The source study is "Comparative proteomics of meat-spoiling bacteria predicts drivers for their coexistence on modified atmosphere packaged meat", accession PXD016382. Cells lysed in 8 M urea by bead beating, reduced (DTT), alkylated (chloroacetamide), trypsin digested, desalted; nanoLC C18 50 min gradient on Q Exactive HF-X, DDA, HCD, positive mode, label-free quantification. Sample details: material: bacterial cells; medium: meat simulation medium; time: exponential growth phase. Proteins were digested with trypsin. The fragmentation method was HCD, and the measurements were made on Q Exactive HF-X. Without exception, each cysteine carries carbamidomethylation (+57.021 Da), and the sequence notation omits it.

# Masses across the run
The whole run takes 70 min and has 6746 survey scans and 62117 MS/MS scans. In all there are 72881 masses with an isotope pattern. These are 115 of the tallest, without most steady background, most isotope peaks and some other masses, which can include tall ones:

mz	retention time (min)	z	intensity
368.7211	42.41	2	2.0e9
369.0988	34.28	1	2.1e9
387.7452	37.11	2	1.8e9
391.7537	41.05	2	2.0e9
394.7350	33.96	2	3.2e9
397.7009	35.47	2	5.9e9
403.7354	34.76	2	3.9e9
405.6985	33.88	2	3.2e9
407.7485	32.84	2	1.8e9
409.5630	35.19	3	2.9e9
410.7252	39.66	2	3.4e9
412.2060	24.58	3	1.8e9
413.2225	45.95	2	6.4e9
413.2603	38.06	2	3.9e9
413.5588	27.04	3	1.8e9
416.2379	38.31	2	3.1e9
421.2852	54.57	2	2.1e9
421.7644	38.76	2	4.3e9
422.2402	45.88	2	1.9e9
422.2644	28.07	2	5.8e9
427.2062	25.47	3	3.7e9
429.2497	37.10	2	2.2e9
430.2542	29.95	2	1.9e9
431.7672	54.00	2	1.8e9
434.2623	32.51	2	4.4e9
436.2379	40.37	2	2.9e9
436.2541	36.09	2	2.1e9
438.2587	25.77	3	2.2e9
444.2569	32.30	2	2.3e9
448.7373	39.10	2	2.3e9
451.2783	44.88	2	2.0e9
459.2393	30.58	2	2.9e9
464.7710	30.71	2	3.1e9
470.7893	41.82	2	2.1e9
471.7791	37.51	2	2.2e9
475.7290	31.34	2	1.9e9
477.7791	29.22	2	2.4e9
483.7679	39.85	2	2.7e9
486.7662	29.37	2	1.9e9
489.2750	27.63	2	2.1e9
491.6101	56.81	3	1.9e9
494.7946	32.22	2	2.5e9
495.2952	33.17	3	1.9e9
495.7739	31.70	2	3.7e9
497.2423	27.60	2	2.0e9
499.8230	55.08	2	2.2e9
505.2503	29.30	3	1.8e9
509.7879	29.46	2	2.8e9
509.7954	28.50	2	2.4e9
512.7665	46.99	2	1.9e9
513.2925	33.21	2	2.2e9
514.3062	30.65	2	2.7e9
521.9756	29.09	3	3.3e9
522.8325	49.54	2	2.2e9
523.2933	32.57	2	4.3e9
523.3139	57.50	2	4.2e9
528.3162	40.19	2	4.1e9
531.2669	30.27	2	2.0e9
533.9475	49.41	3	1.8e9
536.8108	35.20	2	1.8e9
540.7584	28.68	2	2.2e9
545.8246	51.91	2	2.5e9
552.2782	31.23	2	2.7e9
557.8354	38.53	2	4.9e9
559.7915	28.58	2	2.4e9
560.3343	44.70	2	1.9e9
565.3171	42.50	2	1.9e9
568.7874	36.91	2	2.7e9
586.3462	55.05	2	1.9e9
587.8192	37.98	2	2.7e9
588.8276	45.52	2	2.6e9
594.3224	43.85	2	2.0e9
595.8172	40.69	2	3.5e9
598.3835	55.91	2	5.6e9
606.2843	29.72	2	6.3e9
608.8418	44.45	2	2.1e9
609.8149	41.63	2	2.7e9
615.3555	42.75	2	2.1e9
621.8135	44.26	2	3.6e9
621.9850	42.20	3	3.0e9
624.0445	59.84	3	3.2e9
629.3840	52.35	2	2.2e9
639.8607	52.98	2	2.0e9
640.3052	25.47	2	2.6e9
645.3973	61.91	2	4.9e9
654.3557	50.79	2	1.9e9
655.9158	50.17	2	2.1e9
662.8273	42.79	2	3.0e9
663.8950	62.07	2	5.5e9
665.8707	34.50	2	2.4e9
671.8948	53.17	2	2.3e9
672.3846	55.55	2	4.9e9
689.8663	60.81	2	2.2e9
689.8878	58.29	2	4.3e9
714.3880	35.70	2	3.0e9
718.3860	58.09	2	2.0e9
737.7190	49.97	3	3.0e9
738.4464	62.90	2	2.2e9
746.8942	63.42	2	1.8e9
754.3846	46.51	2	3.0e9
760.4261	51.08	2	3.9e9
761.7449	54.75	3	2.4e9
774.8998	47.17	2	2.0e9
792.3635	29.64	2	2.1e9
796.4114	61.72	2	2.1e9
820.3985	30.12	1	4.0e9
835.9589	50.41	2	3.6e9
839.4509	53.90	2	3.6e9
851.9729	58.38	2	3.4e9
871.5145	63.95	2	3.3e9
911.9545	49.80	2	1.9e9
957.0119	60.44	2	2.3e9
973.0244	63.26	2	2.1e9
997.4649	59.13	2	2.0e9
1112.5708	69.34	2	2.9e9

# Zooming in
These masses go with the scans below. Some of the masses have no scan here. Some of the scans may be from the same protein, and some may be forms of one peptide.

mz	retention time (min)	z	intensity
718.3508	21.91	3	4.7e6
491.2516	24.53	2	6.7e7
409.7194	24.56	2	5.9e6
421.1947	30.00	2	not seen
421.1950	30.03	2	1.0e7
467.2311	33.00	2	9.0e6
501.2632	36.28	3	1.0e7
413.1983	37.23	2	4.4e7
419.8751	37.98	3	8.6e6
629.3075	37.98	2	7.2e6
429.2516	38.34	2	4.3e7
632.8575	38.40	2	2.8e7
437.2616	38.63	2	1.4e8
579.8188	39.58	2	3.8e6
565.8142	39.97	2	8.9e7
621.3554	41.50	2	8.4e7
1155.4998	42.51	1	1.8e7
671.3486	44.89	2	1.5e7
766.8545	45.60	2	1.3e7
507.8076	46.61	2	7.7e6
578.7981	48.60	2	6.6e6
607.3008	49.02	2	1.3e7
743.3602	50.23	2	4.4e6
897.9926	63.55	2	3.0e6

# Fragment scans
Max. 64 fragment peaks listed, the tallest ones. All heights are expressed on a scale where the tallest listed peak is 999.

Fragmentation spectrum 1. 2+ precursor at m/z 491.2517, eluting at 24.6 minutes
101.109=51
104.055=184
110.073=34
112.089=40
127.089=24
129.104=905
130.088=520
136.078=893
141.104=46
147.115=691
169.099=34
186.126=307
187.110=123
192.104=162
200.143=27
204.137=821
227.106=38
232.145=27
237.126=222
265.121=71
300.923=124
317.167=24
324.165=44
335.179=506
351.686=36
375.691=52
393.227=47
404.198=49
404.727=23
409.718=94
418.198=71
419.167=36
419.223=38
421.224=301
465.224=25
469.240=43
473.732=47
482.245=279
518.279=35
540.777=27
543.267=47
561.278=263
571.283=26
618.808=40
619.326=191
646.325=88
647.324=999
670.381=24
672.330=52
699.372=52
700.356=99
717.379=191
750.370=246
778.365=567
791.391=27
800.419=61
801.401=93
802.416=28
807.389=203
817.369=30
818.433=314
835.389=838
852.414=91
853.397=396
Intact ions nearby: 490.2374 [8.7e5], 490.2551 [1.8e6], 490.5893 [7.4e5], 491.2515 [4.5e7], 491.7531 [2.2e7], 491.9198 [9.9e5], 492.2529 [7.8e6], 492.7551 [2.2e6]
Rank 1: YTRPEMGK - 0.99
From: Adenylosuccinate lyase (CKN69_01630, A0A7Z8D2Q6)
Ion assignments: 101.109 imm. K | 104.055 imm. M | 112.089 imm. R-NH3 | 129.104 y1-H2O | 130.088 y1-NH3 | 136.078 imm. Y | 147.115 y1 | 186.126 y2-H2O | 187.110 y2-NH3 | 204.137 y2 | 227.106 int PE | 237.126 a2 | 265.121 b2 | 317.167 y3-H2O | 324.165 b5^2 | 335.179 y3 | 393.227 a3 | 404.198 b3-NH3 | 409.718 y7^2 | 418.198 b7^2 | 421.224 b3 | 482.245 prec-H2O^2 | 518.279 b4 | 543.267 y5-H2O | 561.278 y5 | 619.326 a5 | 647.324 b5 | 699.372 y6-H2O | 700.356 y6-NH3 | 717.379 y6 | 750.370 a6 | 778.365 b6 | 800.419 y7-H2O | 801.401 y7-NH3 | 807.389 a7 | 817.369 b7-H2O | 818.433 y7 | 835.389 b7

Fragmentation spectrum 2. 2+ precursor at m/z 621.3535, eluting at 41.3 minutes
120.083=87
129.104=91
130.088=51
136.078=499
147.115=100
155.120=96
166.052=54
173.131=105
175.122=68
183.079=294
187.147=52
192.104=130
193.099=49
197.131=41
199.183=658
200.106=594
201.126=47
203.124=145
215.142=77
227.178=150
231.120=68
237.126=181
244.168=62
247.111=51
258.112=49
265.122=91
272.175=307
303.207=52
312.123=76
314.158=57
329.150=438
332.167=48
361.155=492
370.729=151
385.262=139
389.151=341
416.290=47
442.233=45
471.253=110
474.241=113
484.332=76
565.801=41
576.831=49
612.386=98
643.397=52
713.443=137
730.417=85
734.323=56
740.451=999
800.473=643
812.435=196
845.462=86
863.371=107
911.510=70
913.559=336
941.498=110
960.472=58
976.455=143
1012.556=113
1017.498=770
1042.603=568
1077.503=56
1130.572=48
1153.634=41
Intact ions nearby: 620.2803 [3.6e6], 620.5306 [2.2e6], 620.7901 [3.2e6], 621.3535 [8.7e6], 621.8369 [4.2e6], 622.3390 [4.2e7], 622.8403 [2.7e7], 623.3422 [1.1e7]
Rank 1: AQEISTQVLPR - 0.99
From: Adenylosuccinate lyase (CKN69_01630, A0A7Z8D2Q6)
Ion assignments: 175.122 y1 | 183.079 b2-NH3 | 200.106 b2 | 272.175 y2 | 312.123 b3-NH3 | 329.150 b3 | 385.262 y3 | 442.233 b4 | 484.332 y4 | 576.831 y10-H2O^2 | 612.386 y5 | 713.443 y6 | 800.473 y7 | 913.559 y8 | 1042.603 y9 | 1153.634 y10-NH3
Probably co-isolated: LIGDDGEQLGVK, 2+, precursor 622.34. Ions: 147.115 y1 | 227.178 b2 | 303.207 y3 | 416.290 y4 | 730.417 y7 | 960.472 y9 | 1017.498 y10

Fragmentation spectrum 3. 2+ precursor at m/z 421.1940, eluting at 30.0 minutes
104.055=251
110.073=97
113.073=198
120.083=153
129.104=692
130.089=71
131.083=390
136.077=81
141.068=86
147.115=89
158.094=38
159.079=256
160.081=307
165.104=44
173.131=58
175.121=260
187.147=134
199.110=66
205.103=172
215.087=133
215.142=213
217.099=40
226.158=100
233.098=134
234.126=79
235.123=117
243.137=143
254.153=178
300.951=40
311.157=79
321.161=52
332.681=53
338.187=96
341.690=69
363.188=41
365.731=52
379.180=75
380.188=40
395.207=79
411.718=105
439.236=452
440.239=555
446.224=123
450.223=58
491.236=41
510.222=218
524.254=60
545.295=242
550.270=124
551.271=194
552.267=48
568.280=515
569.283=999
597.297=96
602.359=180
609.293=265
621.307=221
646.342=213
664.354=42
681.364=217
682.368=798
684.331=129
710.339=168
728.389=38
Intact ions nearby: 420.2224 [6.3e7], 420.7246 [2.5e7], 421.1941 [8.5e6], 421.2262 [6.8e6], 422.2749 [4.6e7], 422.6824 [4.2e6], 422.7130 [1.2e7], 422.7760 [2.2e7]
Rank 1: MTVMM(ox)GR - 0.65; alternatively MTVM(ox)MGR - 0.30
From: Adenylosuccinate lyase (CKN69_01630, A0A7Z8D2Q6)
Ion assignments, taking the likeliest candidate: 104.055 imm. M | 158.094 y1-NH3 | 175.121 y1 | 205.103 a2 | 215.087 b2-H2O | 233.098 b2 | 379.180 y3 | 446.224 y4-CH4SO | 510.222 y4 | 545.295 y5-CH4SO | 609.293 y5 | 646.342 y6-CH4SO | 710.339 y6

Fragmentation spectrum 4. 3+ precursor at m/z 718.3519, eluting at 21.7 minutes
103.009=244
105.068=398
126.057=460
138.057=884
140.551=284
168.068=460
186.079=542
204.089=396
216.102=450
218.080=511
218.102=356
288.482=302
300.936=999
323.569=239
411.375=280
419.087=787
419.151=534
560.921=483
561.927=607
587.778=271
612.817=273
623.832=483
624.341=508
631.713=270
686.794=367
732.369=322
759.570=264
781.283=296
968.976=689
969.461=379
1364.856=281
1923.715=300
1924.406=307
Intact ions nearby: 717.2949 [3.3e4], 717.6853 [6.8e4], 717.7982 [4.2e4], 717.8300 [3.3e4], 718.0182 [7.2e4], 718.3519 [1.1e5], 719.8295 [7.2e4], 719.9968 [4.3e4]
Rank 1: unknown

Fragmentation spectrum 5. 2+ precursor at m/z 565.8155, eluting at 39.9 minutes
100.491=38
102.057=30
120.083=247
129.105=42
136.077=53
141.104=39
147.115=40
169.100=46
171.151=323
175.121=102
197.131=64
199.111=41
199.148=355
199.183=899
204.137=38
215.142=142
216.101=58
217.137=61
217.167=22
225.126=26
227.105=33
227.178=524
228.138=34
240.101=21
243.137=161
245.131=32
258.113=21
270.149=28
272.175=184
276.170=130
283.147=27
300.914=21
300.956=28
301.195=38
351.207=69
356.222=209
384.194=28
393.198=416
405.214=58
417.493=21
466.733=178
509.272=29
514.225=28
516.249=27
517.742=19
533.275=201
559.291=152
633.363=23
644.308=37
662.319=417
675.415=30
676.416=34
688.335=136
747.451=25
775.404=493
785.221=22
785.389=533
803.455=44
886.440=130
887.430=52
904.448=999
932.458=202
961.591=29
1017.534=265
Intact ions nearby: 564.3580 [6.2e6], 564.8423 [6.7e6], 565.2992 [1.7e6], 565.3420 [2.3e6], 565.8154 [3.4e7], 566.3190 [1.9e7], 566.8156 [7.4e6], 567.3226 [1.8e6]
Rank 1: ILEIEQETR - 0.99
From: Adenylosuccinate lyase (CKN69_01630, A0A7Z8D2Q6)
Ion assignments: 102.057 imm. E | 175.121 y1 | 199.183 a2 | 215.142 int LE-CO | 225.126 int LE-H2O | 227.178 b2 | 240.101 int EQ-H2O | 243.137 int LE | 258.113 int EQ | 276.170 y2 | 356.222 b3 | 405.214 y3 | 509.272 y8^2 | 516.249 y4-NH3 | 533.275 y4 | 644.308 y5-H2O | 662.319 y5 | 775.404 y6 | 886.440 y7-H2O | 887.430 y7-NH3 | 904.448 y7 | 1017.534 y8
Probably co-isolated: VVFPEGTEPR, 2+, precursor 565.80. Ions: 199.148 b2 | 272.175 y2 | 559.291 y5 | 688.335 y6 | 785.389 y7 | 932.458 y8

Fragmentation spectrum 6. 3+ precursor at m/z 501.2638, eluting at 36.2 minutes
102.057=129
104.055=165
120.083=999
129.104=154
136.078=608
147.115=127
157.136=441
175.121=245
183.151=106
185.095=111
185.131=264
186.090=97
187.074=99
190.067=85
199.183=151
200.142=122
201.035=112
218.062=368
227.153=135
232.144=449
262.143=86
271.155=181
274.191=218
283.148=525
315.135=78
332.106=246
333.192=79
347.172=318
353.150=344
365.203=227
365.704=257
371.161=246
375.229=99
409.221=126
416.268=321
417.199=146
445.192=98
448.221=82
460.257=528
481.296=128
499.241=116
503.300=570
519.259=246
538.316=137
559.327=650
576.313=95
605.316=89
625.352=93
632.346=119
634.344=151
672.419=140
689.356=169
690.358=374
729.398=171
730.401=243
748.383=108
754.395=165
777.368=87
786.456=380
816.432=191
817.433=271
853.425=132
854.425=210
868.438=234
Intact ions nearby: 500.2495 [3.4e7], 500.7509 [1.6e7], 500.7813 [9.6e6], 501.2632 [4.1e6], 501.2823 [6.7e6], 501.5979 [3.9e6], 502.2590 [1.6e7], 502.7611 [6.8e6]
Rank 1: RNPIGSENMSGLAR - 0.99
From: Adenylosuccinate lyase (CKN69_01630, A0A7Z8D2Q6)
Ion assignments: 102.057 imm. E | 104.055 imm. M | 175.121 y1 | 232.144 b4-H2O^2 | 271.155 b2 | 416.268 y4 | 481.296 b4 | 503.300 y5 | 538.316 b5 | 625.352 b6 | 634.344 y6 | 748.383 y7 | 754.395 b7 | 868.438 b8

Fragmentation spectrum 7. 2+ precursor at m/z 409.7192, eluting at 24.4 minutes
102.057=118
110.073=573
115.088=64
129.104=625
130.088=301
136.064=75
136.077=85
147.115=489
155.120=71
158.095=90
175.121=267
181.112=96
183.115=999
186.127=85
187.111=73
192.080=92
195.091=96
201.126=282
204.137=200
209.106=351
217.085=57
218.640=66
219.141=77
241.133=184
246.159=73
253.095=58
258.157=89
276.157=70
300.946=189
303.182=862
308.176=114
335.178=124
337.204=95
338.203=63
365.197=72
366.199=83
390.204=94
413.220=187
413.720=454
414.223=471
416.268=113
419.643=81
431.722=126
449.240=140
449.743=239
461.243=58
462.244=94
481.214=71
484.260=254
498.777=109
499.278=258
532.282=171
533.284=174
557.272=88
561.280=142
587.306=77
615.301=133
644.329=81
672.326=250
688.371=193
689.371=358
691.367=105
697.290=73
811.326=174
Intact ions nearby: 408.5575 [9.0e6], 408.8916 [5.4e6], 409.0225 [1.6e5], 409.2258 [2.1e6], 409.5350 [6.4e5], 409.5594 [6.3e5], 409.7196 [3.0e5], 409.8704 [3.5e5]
Compared with scan 1, this peptide measures about 163.07 Da lighter. The two peak together, so the shorter may have broken off the longer in the ion source. Recurring here: scan 1's y1, y2, y3 and y5. Shifted by that mass: that scan's b3 to 258.157 (b2 here), b5 to 484.260 (b4 here), b6 to 615.301 (b5 here), b7 to 672.326 (b6 here).
Rank 1: TRPEMGK - 0.95
From: Adenylosuccinate lyase (CKN69_01630, A0A7Z8D2Q6)
Ion assignments: 102.057 imm. E | 129.104 y1-H2O | 130.088 y1-NH3 | 147.115 y1 | 186.127 y2-H2O | 187.111 y2-NH3 | 204.137 y2 | 241.133 b2-NH3 | 258.157 b2 | 335.178 y3 | 337.204 b3-H2O | 484.260 b4 | 561.280 y5 | 587.306 a5 | 615.301 b5 | 644.329 a6 | 672.326 b6

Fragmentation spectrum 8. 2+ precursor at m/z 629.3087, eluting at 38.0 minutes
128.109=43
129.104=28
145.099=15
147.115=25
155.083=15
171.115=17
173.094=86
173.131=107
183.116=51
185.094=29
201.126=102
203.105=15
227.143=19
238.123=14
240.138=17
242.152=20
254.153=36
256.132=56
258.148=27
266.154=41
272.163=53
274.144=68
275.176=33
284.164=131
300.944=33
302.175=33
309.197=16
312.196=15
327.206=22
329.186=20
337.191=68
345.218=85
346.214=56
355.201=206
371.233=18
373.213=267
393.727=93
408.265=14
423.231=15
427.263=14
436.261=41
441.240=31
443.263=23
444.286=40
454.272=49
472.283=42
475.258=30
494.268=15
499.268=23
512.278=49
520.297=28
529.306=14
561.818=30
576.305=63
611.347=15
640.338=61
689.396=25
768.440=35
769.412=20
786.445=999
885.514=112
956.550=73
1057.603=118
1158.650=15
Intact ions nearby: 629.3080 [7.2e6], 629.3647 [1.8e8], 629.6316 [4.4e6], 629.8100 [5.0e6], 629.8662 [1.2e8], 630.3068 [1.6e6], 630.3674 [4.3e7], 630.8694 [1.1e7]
Rank 1: EMHEVTWPTK - 0.90
From: Protein translocase subunit SecE (secE, A0AAW8RE64)
Ion assignments: 129.104 y1-H2O | 147.115 y1 | 327.206 y3-H2O | 345.218 y3 | 499.268 y8^2

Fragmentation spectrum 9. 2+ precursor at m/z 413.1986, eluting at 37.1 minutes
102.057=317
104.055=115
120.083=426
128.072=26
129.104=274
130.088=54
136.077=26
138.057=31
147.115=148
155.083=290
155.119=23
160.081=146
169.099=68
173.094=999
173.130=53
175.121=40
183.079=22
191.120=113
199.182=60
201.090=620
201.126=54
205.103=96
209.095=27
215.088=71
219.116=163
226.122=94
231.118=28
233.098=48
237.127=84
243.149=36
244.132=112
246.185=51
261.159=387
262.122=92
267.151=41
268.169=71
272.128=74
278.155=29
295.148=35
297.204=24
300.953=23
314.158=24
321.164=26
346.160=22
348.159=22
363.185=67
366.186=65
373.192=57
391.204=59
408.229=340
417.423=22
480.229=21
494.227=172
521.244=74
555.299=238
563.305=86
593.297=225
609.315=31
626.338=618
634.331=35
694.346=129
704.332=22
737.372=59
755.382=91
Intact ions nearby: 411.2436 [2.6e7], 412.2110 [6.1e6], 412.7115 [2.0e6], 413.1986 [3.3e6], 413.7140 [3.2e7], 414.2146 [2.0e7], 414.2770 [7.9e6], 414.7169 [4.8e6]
Rank 1: MTVMMGR - 0.90
From: Adenylosuccinate lyase (CKN69_01630, A0A7Z8D2Q6)
Ion assignments: 104.055 imm. M | 175.121 y1 | 205.103 a2 | 215.088 b2-H2O | 233.098 b2 | 314.158 b3-H2O | 346.160 y3-NH3 | 363.185 y3 | 494.227 y4 | 593.297 y5 | 694.346 y6

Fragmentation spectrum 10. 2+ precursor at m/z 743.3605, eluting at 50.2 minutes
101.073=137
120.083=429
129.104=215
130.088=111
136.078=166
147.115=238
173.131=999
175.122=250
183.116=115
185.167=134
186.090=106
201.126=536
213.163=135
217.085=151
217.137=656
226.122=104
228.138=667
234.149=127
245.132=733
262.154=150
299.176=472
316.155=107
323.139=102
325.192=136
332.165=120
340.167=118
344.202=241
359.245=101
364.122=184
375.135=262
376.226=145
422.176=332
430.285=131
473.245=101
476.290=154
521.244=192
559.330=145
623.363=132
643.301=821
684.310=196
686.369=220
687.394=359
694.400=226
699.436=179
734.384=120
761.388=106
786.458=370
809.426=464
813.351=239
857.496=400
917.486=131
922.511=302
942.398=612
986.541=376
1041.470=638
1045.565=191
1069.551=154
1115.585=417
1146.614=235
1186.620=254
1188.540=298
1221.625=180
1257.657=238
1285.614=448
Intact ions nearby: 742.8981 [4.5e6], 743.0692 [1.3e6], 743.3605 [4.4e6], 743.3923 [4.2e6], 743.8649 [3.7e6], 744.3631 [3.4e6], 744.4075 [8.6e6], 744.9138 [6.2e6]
Rank 1: ISPFVEEYVCDK - 0.99
From: Adenylosuccinate lyase (CKN69_01630, A0A7Z8D2Q6)
Ion assignments: 120.083 imm. F | 129.104 y1-H2O | 130.088 y1-NH3 | 136.078 imm. Y | 147.115 y1 | 173.131 a2 | 183.116 b2-H2O | 201.126 b2 | 332.165 int SPF | 344.202 int PFV | 422.176 y3 | 473.245 int PFVE | 521.244 y4 | 643.301 y10^2 | 684.310 y5 | 813.351 y6 | 942.398 y7 | 1041.470 y8 | 1188.540 y9

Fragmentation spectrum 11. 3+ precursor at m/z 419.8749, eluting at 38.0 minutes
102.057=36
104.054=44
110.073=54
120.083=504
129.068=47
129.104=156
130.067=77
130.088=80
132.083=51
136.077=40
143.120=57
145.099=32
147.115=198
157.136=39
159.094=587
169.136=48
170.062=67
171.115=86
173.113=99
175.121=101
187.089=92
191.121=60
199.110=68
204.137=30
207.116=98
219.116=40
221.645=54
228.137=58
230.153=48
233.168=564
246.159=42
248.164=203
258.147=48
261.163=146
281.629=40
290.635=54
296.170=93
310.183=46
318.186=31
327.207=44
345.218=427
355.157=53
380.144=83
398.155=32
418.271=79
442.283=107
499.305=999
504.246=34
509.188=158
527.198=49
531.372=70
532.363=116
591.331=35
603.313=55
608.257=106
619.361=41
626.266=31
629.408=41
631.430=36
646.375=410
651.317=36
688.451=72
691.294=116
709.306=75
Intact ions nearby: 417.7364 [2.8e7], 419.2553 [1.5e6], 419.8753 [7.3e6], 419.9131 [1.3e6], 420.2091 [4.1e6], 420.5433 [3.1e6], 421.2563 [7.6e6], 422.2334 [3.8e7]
Rank 1: EMHEVTWPTK - 0.99
From: Protein translocase subunit SecE (secE, A0AAW8RE64)
Ion assignments: 102.057 a1 | 104.054 imm. M | 110.073 imm. H | 129.104 y1-H2O | 130.088 y1-NH3 | 147.115 y1 | 159.094 imm. W | 173.113 y3^2 | 230.153 y2-H2O | 248.164 y2 | 327.207 y3-H2O | 345.218 y3 | 355.157 b6-H2O^2 | 380.144 b3-H2O | 398.155 b3 | 509.188 b4-H2O | 527.198 b4 | 608.257 b5-H2O | 626.266 b5 | 709.306 b6-H2O

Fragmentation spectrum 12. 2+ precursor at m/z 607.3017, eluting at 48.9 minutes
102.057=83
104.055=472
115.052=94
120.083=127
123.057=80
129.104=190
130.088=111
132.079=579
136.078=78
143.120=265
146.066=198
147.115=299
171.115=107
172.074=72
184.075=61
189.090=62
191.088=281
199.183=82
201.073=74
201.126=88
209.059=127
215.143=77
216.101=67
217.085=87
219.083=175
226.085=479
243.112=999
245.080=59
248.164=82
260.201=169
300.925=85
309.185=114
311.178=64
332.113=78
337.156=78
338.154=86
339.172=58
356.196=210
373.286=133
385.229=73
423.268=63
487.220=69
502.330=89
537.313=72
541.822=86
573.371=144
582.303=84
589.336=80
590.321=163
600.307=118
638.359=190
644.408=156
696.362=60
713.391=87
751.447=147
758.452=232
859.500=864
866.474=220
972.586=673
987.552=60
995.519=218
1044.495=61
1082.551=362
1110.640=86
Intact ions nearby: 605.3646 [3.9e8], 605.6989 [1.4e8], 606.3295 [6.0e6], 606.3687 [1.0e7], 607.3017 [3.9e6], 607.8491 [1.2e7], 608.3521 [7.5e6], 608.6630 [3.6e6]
Rank 1: MSEDLTNYLK - 0.99
From: UvrABC system protein B (uvrB, A0A2R8A0T5)
Ion assignments: 102.057 imm. E | 104.055 imm. M | 129.104 y1-H2O | 130.088 y1-NH3 | 136.078 imm. Y | 147.115 y1 | 191.088 a2 | 201.073 b2-H2O | 219.083 b2 | 260.201 y2 | 332.113 int SED | 423.268 y3 | 537.313 y4 | 638.359 y5 | 751.447 y6 | 866.474 y7 | 995.519 y8 | 1082.551 y9
Probably co-isolated: NQITNAAELLK, 2+, precursor 607.85. Ions: 243.112 b2 | 356.196 b3 | 373.286 y3 | 502.330 y4 | 573.371 y5 | 644.408 y6 | 758.452 y7 | 859.500 y8 | 972.586 y9

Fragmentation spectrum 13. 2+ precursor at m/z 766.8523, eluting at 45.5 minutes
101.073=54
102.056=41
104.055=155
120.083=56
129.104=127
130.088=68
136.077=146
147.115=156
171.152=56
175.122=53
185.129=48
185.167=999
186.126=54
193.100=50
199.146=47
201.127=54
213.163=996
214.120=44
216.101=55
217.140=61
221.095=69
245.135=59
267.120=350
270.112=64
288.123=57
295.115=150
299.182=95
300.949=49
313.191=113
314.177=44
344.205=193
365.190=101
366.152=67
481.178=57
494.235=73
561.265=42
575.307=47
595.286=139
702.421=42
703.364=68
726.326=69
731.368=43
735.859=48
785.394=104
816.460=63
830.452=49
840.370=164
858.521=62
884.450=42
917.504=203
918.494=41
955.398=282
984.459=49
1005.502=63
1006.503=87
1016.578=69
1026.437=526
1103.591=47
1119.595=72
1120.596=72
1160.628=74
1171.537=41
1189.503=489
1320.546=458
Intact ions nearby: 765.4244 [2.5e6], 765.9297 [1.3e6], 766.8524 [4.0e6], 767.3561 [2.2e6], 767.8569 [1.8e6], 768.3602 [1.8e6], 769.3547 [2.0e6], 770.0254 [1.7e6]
Rank 1: VIMYADNMTESMK - 0.99
From: UvrABC system protein B (uvrB, A0A2R8A0T5)
Ion assignments: 102.056 imm. E | 104.055 imm. M | 129.104 y1-H2O | 130.088 y1-NH3 | 136.077 imm. Y | 147.115 y1 | 185.167 a2 | 213.163 b2 | 217.140 int IM-CO | 245.135 int IM | 267.120 int MY-CO | 295.115 int MY | 344.205 b3 | 365.190 y3 | 366.152 int MYA | 481.178 int MYAD | 494.235 y4 | 595.286 y5 | 726.326 y6 | 840.370 y7 | 955.398 y8 | 1026.437 y9 | 1189.503 y10 | 1320.546 y11

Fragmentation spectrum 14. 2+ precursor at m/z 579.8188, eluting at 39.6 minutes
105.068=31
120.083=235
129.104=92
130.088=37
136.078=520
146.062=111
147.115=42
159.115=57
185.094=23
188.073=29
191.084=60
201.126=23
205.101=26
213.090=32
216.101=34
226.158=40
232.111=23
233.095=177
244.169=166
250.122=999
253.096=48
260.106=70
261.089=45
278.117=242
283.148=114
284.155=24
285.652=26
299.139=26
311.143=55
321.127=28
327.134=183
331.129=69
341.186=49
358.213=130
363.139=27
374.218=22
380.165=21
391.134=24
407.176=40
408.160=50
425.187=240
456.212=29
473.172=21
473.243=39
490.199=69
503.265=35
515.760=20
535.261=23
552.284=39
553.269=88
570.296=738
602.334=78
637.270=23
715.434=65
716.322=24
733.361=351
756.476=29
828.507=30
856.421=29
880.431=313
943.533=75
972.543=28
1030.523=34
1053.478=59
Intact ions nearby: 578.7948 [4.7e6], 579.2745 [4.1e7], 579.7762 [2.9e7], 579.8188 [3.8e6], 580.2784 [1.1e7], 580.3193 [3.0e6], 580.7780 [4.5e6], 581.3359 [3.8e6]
Rank 1: SQDLLVEAQR - 0.80
From: UvrABC system protein B (uvrB, A0A2R8A0T5), if the peptide is right
Ion assignments: 216.101 b2 | 331.129 b3 | 358.213 y6^2 | 374.218 y3 | 503.265 y4 | 602.334 y5 | 828.507 y7 | 943.533 y8
Probably co-isolated: NYFYPDNPK, 2+, precursor 579.27. Ions: 147.115 y1 | 244.169 y2 | 278.117 b2 | 425.187 b3 | 473.243 y4 | 570.296 y5 | 733.361 y6 | 880.431 y7

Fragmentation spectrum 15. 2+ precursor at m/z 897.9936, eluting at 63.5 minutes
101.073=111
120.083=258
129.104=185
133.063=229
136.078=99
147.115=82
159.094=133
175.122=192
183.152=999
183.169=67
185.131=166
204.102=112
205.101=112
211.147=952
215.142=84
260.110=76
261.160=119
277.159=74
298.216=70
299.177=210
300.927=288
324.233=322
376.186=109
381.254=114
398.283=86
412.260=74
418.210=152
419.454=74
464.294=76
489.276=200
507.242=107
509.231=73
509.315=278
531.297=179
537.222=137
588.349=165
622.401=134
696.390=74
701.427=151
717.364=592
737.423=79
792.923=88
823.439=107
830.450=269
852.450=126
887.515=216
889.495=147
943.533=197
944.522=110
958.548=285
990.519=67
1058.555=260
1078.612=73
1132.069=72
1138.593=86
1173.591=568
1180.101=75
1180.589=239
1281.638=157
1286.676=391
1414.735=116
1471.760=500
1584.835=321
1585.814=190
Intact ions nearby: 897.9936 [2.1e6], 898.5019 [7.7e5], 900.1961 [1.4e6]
Rank 1: PILGQIDDLIGEINER - 0.70; alternatively PIIGQIDDLIGEINER - 0.30
From: UvrABC system protein B (uvrB, A0A2R8A0T5)
Ion assignments, taking the likeliest candidate: 101.073 imm. Q | 175.122 y1 | 183.152 a2 | 211.147 b2 | 299.177 int LGQ | 324.233 b3 | 381.254 b4 | 412.260 int ILGQ | 418.210 y3 | 509.315 b5 | 531.297 y4 | 622.401 b6 | 717.364 y6 | 737.423 b7 | 792.923 y14^2 | 830.450 y7 | 852.450 b8 | 943.533 y8 | 1058.555 y9 | 1173.591 y10 | 1286.676 y11 | 1414.735 y12 | 1471.760 y13 | 1584.835 y14

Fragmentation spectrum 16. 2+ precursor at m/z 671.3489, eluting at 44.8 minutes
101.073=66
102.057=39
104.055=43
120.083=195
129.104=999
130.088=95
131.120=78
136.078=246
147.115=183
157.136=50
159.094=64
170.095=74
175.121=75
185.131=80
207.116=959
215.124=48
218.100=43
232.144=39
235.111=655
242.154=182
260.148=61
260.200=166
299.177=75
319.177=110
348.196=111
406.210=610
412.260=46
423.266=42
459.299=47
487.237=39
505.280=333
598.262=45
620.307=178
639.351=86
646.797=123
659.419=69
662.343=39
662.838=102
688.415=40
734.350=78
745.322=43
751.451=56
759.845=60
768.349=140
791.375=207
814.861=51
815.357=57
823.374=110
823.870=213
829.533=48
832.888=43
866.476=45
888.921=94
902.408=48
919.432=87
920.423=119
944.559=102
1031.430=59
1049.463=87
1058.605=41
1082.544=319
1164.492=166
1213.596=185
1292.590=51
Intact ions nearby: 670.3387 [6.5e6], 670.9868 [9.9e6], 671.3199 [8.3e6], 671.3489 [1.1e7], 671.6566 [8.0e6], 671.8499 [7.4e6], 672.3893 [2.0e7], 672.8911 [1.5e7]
Relative to scan 12, this peptide measures about 128.09 Da heavier. Shared peaks include that scan's y1, y2, y3, y6, y7 and y9.
Rank 1: KMSEDLTNYLK - 0.99
From: UvrABC system protein B (uvrB, A0A2R8A0T5)
Ion assignments: 102.057 imm. E | 104.055 imm. M | 129.104 y1-H2O | 130.088 y1-NH3 | 136.078 imm. Y | 147.115 y1 | 260.148 b2 | 260.200 y2 | 423.266 y3 | 662.343 prec-H2O^2 | 662.838 prec-NH3^2 | 751.451 y6 | 866.476 y7 | 902.408 b8-NH3 | 919.432 b8 | 1082.544 y9 | 1213.596 y10
Probably co-isolated: SFLQGWKDEEGNDVSSGR, 3+, precursor 670.98. Ions: 175.121 y1 | 232.144 y2 | 235.111 b2 | 319.177 y3 | 348.196 b3 | 406.210 y4 | 505.280 y5 | 620.307 y6 | 734.350 y7 | 791.375 y8 | 920.423 y9 | 1049.463 y10 | 1164.492 y11 | 1292.590 y12

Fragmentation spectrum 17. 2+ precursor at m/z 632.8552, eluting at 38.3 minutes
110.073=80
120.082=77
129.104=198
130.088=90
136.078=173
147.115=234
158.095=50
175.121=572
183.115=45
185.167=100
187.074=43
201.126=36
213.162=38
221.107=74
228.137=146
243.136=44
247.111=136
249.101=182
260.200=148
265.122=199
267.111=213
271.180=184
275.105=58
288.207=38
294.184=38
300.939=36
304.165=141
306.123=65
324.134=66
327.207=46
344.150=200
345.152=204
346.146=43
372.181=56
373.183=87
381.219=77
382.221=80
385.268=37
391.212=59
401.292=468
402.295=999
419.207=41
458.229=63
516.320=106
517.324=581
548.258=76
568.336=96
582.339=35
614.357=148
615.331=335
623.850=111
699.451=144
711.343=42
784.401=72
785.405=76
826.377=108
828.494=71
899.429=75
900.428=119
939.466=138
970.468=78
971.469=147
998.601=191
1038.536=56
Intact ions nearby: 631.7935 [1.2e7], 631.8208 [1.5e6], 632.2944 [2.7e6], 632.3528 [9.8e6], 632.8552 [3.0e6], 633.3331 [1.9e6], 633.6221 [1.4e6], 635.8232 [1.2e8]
Rank 1: EHGIEPQTIIK - 0.99
From: UvrABC system protein B (uvrB, A0A2R8A0T5)
Ion assignments: 110.073 imm. H | 129.104 y1-H2O | 130.088 y1-NH3 | 147.115 y1 | 249.101 b2-H2O | 260.200 y2 | 267.111 b2 | 306.123 b3-H2O | 324.134 b3 | 419.207 b4-H2O | 548.258 b5-H2O | 568.336 y10^2 | 623.850 prec-H2O^2 | 699.451 y6 | 828.494 y7 | 998.601 y9

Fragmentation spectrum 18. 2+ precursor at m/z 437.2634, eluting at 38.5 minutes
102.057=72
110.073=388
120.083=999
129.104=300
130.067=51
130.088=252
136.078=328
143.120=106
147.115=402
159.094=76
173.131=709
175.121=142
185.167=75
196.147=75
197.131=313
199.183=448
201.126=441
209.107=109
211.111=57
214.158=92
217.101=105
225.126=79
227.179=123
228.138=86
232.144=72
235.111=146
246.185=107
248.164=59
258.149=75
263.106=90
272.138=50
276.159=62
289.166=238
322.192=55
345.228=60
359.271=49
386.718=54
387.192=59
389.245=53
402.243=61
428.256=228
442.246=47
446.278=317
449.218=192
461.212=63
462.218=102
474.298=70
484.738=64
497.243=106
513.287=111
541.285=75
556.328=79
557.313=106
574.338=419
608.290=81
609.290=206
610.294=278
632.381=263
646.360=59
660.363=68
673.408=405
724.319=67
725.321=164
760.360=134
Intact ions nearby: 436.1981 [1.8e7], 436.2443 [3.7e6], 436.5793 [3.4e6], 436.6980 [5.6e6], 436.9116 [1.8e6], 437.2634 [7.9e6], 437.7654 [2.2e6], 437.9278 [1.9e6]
Rank 1: SLVQTIGR - 0.90
From: UvrABC system protein B (uvrB, A0A2R8A0T5)
Ion assignments: 173.131 a2 | 175.121 y1 | 201.126 b2 | 232.144 y2 | 345.228 y3 | 428.256 b4 | 446.278 y4 | 556.328 y5-H2O | 557.313 y5-NH3 | 574.338 y5 | 673.408 y6

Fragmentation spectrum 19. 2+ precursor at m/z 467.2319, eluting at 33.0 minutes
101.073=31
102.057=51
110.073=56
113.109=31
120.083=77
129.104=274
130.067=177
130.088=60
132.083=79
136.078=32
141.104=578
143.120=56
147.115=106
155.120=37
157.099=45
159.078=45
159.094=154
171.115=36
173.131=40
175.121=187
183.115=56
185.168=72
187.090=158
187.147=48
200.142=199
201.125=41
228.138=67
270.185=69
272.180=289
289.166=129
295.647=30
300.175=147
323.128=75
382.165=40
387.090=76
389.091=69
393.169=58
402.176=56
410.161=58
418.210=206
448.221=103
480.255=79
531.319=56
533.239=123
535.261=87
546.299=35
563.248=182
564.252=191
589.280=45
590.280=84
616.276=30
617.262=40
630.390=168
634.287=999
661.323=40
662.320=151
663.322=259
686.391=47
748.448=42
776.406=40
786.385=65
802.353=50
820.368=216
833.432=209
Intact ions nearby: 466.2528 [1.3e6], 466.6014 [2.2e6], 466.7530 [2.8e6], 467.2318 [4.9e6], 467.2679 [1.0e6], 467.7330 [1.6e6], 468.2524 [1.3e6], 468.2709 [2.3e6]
Rank 1: LWTDENR - 0.50; alternatively IWTDENR - 0.50
From: Adenylosuccinate lyase (CKN69_01630, A0A7Z8D2Q6)
Ion assignments, taking the likeliest candidate: 102.057 imm. E | 159.094 imm. W | 175.121 y1 | 272.180 a2 | 289.166 y2 | 300.175 b2 | 402.176 y6-NH3^2 | 418.210 y3 | 533.239 y4 | 616.276 y5-H2O | 617.262 y5-NH3 | 634.287 y5 | 802.353 y6-H2O | 820.368 y6

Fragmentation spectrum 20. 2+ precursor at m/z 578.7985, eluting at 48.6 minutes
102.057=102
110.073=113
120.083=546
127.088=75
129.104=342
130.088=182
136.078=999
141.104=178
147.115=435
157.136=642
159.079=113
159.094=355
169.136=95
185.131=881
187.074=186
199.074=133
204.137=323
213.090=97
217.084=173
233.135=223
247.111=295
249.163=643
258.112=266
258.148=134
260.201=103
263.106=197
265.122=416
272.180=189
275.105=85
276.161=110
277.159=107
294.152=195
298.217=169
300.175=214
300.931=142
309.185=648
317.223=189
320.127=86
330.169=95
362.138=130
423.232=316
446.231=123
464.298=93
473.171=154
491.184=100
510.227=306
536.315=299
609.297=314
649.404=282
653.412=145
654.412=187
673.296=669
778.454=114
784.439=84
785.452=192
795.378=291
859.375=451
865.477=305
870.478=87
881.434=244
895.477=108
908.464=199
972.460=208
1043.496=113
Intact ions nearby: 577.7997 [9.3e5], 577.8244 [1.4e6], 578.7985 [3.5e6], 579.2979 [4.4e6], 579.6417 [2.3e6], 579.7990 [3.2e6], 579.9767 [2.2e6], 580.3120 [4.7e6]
Rank 1: LALWYSEM(ox)K - 0.99
From: Adenylosuccinate lyase (CKN69_01630, A0A7Z8D2Q6)
Ion assignments: 102.057 imm. E | 129.104 y1-H2O | 130.088 y1-NH3 | 136.078 imm. Y | 147.115 y1 | 157.136 a2 | 159.094 imm. W | 185.131 b2 | 294.152 y2 | 298.217 b3 | 446.231 y4-CH4SO | 510.227 y4 | 609.297 y5-CH4SO | 673.296 y5 | 795.378 y6-CH4SO | 859.375 y6 | 908.464 y7-CH4SO | 972.460 y7 | 1043.496 y8
Probably co-isolated: EYSEILFEK, 2+, precursor 579.30. Ions: 276.161 y2 | 423.232 y3 | 536.315 y4 | 649.404 y5 | 865.477 y7

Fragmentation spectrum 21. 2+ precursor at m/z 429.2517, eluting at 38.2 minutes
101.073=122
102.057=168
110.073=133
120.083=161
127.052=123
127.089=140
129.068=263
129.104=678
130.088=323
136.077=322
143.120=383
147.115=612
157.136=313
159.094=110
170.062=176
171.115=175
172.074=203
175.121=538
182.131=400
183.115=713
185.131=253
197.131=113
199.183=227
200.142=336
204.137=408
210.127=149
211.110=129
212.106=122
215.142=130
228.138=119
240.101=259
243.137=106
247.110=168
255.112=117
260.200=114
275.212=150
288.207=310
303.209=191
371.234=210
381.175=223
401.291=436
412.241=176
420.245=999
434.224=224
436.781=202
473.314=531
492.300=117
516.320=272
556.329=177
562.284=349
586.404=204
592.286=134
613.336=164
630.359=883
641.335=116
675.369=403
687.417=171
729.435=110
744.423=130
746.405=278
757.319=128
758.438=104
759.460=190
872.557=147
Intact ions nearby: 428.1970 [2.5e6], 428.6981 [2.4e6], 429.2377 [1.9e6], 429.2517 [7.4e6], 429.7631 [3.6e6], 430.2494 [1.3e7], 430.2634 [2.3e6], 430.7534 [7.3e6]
Rank 1: QVNDLLR - 0.99
From: Adenylosuccinate lyase (CKN69_01630, A0A7Z8D2Q6)
Ion assignments: 101.073 a1 | 175.121 y1 | 200.142 a2 | 210.127 b2-H2O | 211.110 b2-NH3 | 228.138 b2 | 288.207 y2 | 401.291 y3 | 420.245 prec-H2O^2 | 516.320 y4 | 613.336 y5-NH3 | 630.359 y5 | 729.435 y6
Probably co-isolated: LALQMQR, 2+, precursor 430.25. Ions: 185.131 b2 | 434.224 y3 | 562.284 y4 | 675.369 y5 | 746.405 y6

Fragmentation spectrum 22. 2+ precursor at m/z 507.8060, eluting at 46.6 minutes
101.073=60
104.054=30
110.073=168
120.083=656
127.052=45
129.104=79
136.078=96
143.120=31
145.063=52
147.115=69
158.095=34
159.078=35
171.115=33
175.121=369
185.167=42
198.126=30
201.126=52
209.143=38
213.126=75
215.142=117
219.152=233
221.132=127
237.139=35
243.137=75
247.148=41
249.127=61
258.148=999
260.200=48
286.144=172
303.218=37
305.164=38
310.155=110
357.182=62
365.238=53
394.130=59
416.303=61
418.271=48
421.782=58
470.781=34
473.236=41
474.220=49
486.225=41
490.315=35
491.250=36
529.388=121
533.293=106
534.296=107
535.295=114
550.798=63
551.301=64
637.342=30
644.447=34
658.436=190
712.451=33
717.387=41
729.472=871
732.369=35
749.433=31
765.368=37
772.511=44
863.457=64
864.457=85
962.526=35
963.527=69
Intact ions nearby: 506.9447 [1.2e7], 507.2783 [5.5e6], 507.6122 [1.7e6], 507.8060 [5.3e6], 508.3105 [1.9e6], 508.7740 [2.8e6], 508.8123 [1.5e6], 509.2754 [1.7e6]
Rank 1: LAGDEIKIR - 0.90
From: Helix-turn-helix domain-containing protein (MX635_00415, A0AAW8R600)
Ion assignments: 158.095 y1-NH3 | 175.121 y1 | 357.182 b4 | 416.303 y3 | 486.225 b5 | 529.388 y4 | 658.436 y5

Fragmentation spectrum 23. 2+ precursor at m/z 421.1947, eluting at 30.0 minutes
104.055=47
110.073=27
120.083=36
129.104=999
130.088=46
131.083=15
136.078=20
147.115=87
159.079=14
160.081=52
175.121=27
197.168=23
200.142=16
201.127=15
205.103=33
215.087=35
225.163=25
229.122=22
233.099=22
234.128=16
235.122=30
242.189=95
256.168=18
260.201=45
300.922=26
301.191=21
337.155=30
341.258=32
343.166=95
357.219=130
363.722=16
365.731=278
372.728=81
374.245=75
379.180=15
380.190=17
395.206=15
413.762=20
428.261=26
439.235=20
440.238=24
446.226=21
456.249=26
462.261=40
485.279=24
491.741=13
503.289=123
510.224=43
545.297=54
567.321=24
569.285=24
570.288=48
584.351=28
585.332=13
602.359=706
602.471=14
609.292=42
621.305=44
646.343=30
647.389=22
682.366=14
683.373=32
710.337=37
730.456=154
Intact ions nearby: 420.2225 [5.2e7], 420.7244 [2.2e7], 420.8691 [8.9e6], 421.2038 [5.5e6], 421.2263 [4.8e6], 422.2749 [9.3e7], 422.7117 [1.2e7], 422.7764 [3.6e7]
Relative to scan 9, this peptide measures about 15.99 Da heavier. Shared peaks include that scan's b2 and y1. Shifted by that mass: scan 9's y3 to 379.180, y4 to 510.224, y5 to 609.292, y6 to 710.337.
Rank 1: MTVMM(ox)GR - 0.85
From: Adenylosuccinate lyase (CKN69_01630, A0A7Z8D2Q6)
Ion assignments: 104.055 imm. M | 175.121 y1 | 205.103 a2 | 215.087 b2-H2O | 233.099 b2 | 379.180 y3 | 446.226 y4-CH4SO | 510.224 y4 | 545.297 y5-CH4SO | 609.292 y5 | 646.343 y6-CH4SO | 710.337 y6

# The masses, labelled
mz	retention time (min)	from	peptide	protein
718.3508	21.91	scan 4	unknown	-
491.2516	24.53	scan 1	YTRPEMGK	Adenylosuccinate lyase (A0A7Z8D2Q6)
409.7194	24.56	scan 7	TRPEMGK	Adenylosuccinate lyase (A0A7Z8D2Q6)
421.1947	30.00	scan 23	MTVMM(ox)GR	Adenylosuccinate lyase (A0A7Z8D2Q6)
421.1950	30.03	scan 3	MTVMM(ox)GR (site uncertain)	Adenylosuccinate lyase (A0A7Z8D2Q6)
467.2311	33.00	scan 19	LWTDENR (I or L uncertain)	Adenylosuccinate lyase (A0A7Z8D2Q6)
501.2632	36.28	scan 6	RNPIGSENMSGLAR	Adenylosuccinate lyase (A0A7Z8D2Q6)
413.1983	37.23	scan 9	MTVMMGR	Adenylosuccinate lyase (A0A7Z8D2Q6)
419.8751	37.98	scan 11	EMHEVTWPTK	secE
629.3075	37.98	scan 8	EMHEVTWPTK	secE
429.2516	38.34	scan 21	QVNDLLR	Adenylosuccinate lyase (A0A7Z8D2Q6)
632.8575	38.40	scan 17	EHGIEPQTIIK	uvrB
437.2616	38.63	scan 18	SLVQTIGR	uvrB
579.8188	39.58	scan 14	SQDLLVEAQR (uncertain)	uvrB, if the peptide is right
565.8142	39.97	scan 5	ILEIEQETR	Adenylosuccinate lyase (A0A7Z8D2Q6)
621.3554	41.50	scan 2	AQEISTQVLPR	Adenylosuccinate lyase (A0A7Z8D2Q6)
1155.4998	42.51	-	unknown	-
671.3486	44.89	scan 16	KMSEDLTNYLK	uvrB
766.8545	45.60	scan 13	VIMYADNMTESMK	uvrB
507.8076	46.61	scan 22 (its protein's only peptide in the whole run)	LAGDEIKIR	Helix-turn-helix domain-containing protein (A0AAW8R600) (rests on one peptide)
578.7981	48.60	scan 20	LALWYSEM(ox)K	Adenylosuccinate lyase (A0A7Z8D2Q6)
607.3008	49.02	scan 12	MSEDLTNYLK	uvrB
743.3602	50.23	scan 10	ISPFVEEYVCDK	Adenylosuccinate lyase (A0A7Z8D2Q6)
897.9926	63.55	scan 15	PILGQIDDLIGEINER (I or L uncertain)	uvrB

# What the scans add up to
- Scans 1, 2, 3, 5, 6, 7, 9, 10, 19, 20, 21 and 23: 10 peptides of Adenylosuccinate lyase (CKN69_01630, A0A7Z8D2Q6). These scans cover residues 5-19, 59-67, 108-114, 133-139, 154-162, 190-201, 206-216 and 269-282 of its 432 residues.
- Scans 12, 13, 15, 16, 17 and 18: 6 peptides of UvrABC system protein B (uvrB, A0A2R8A0T5). These scans cover residues 427-442, 457-467, 534-541, 550-562 and 581-591 of its 660 residues. Scan 14 may belong here too.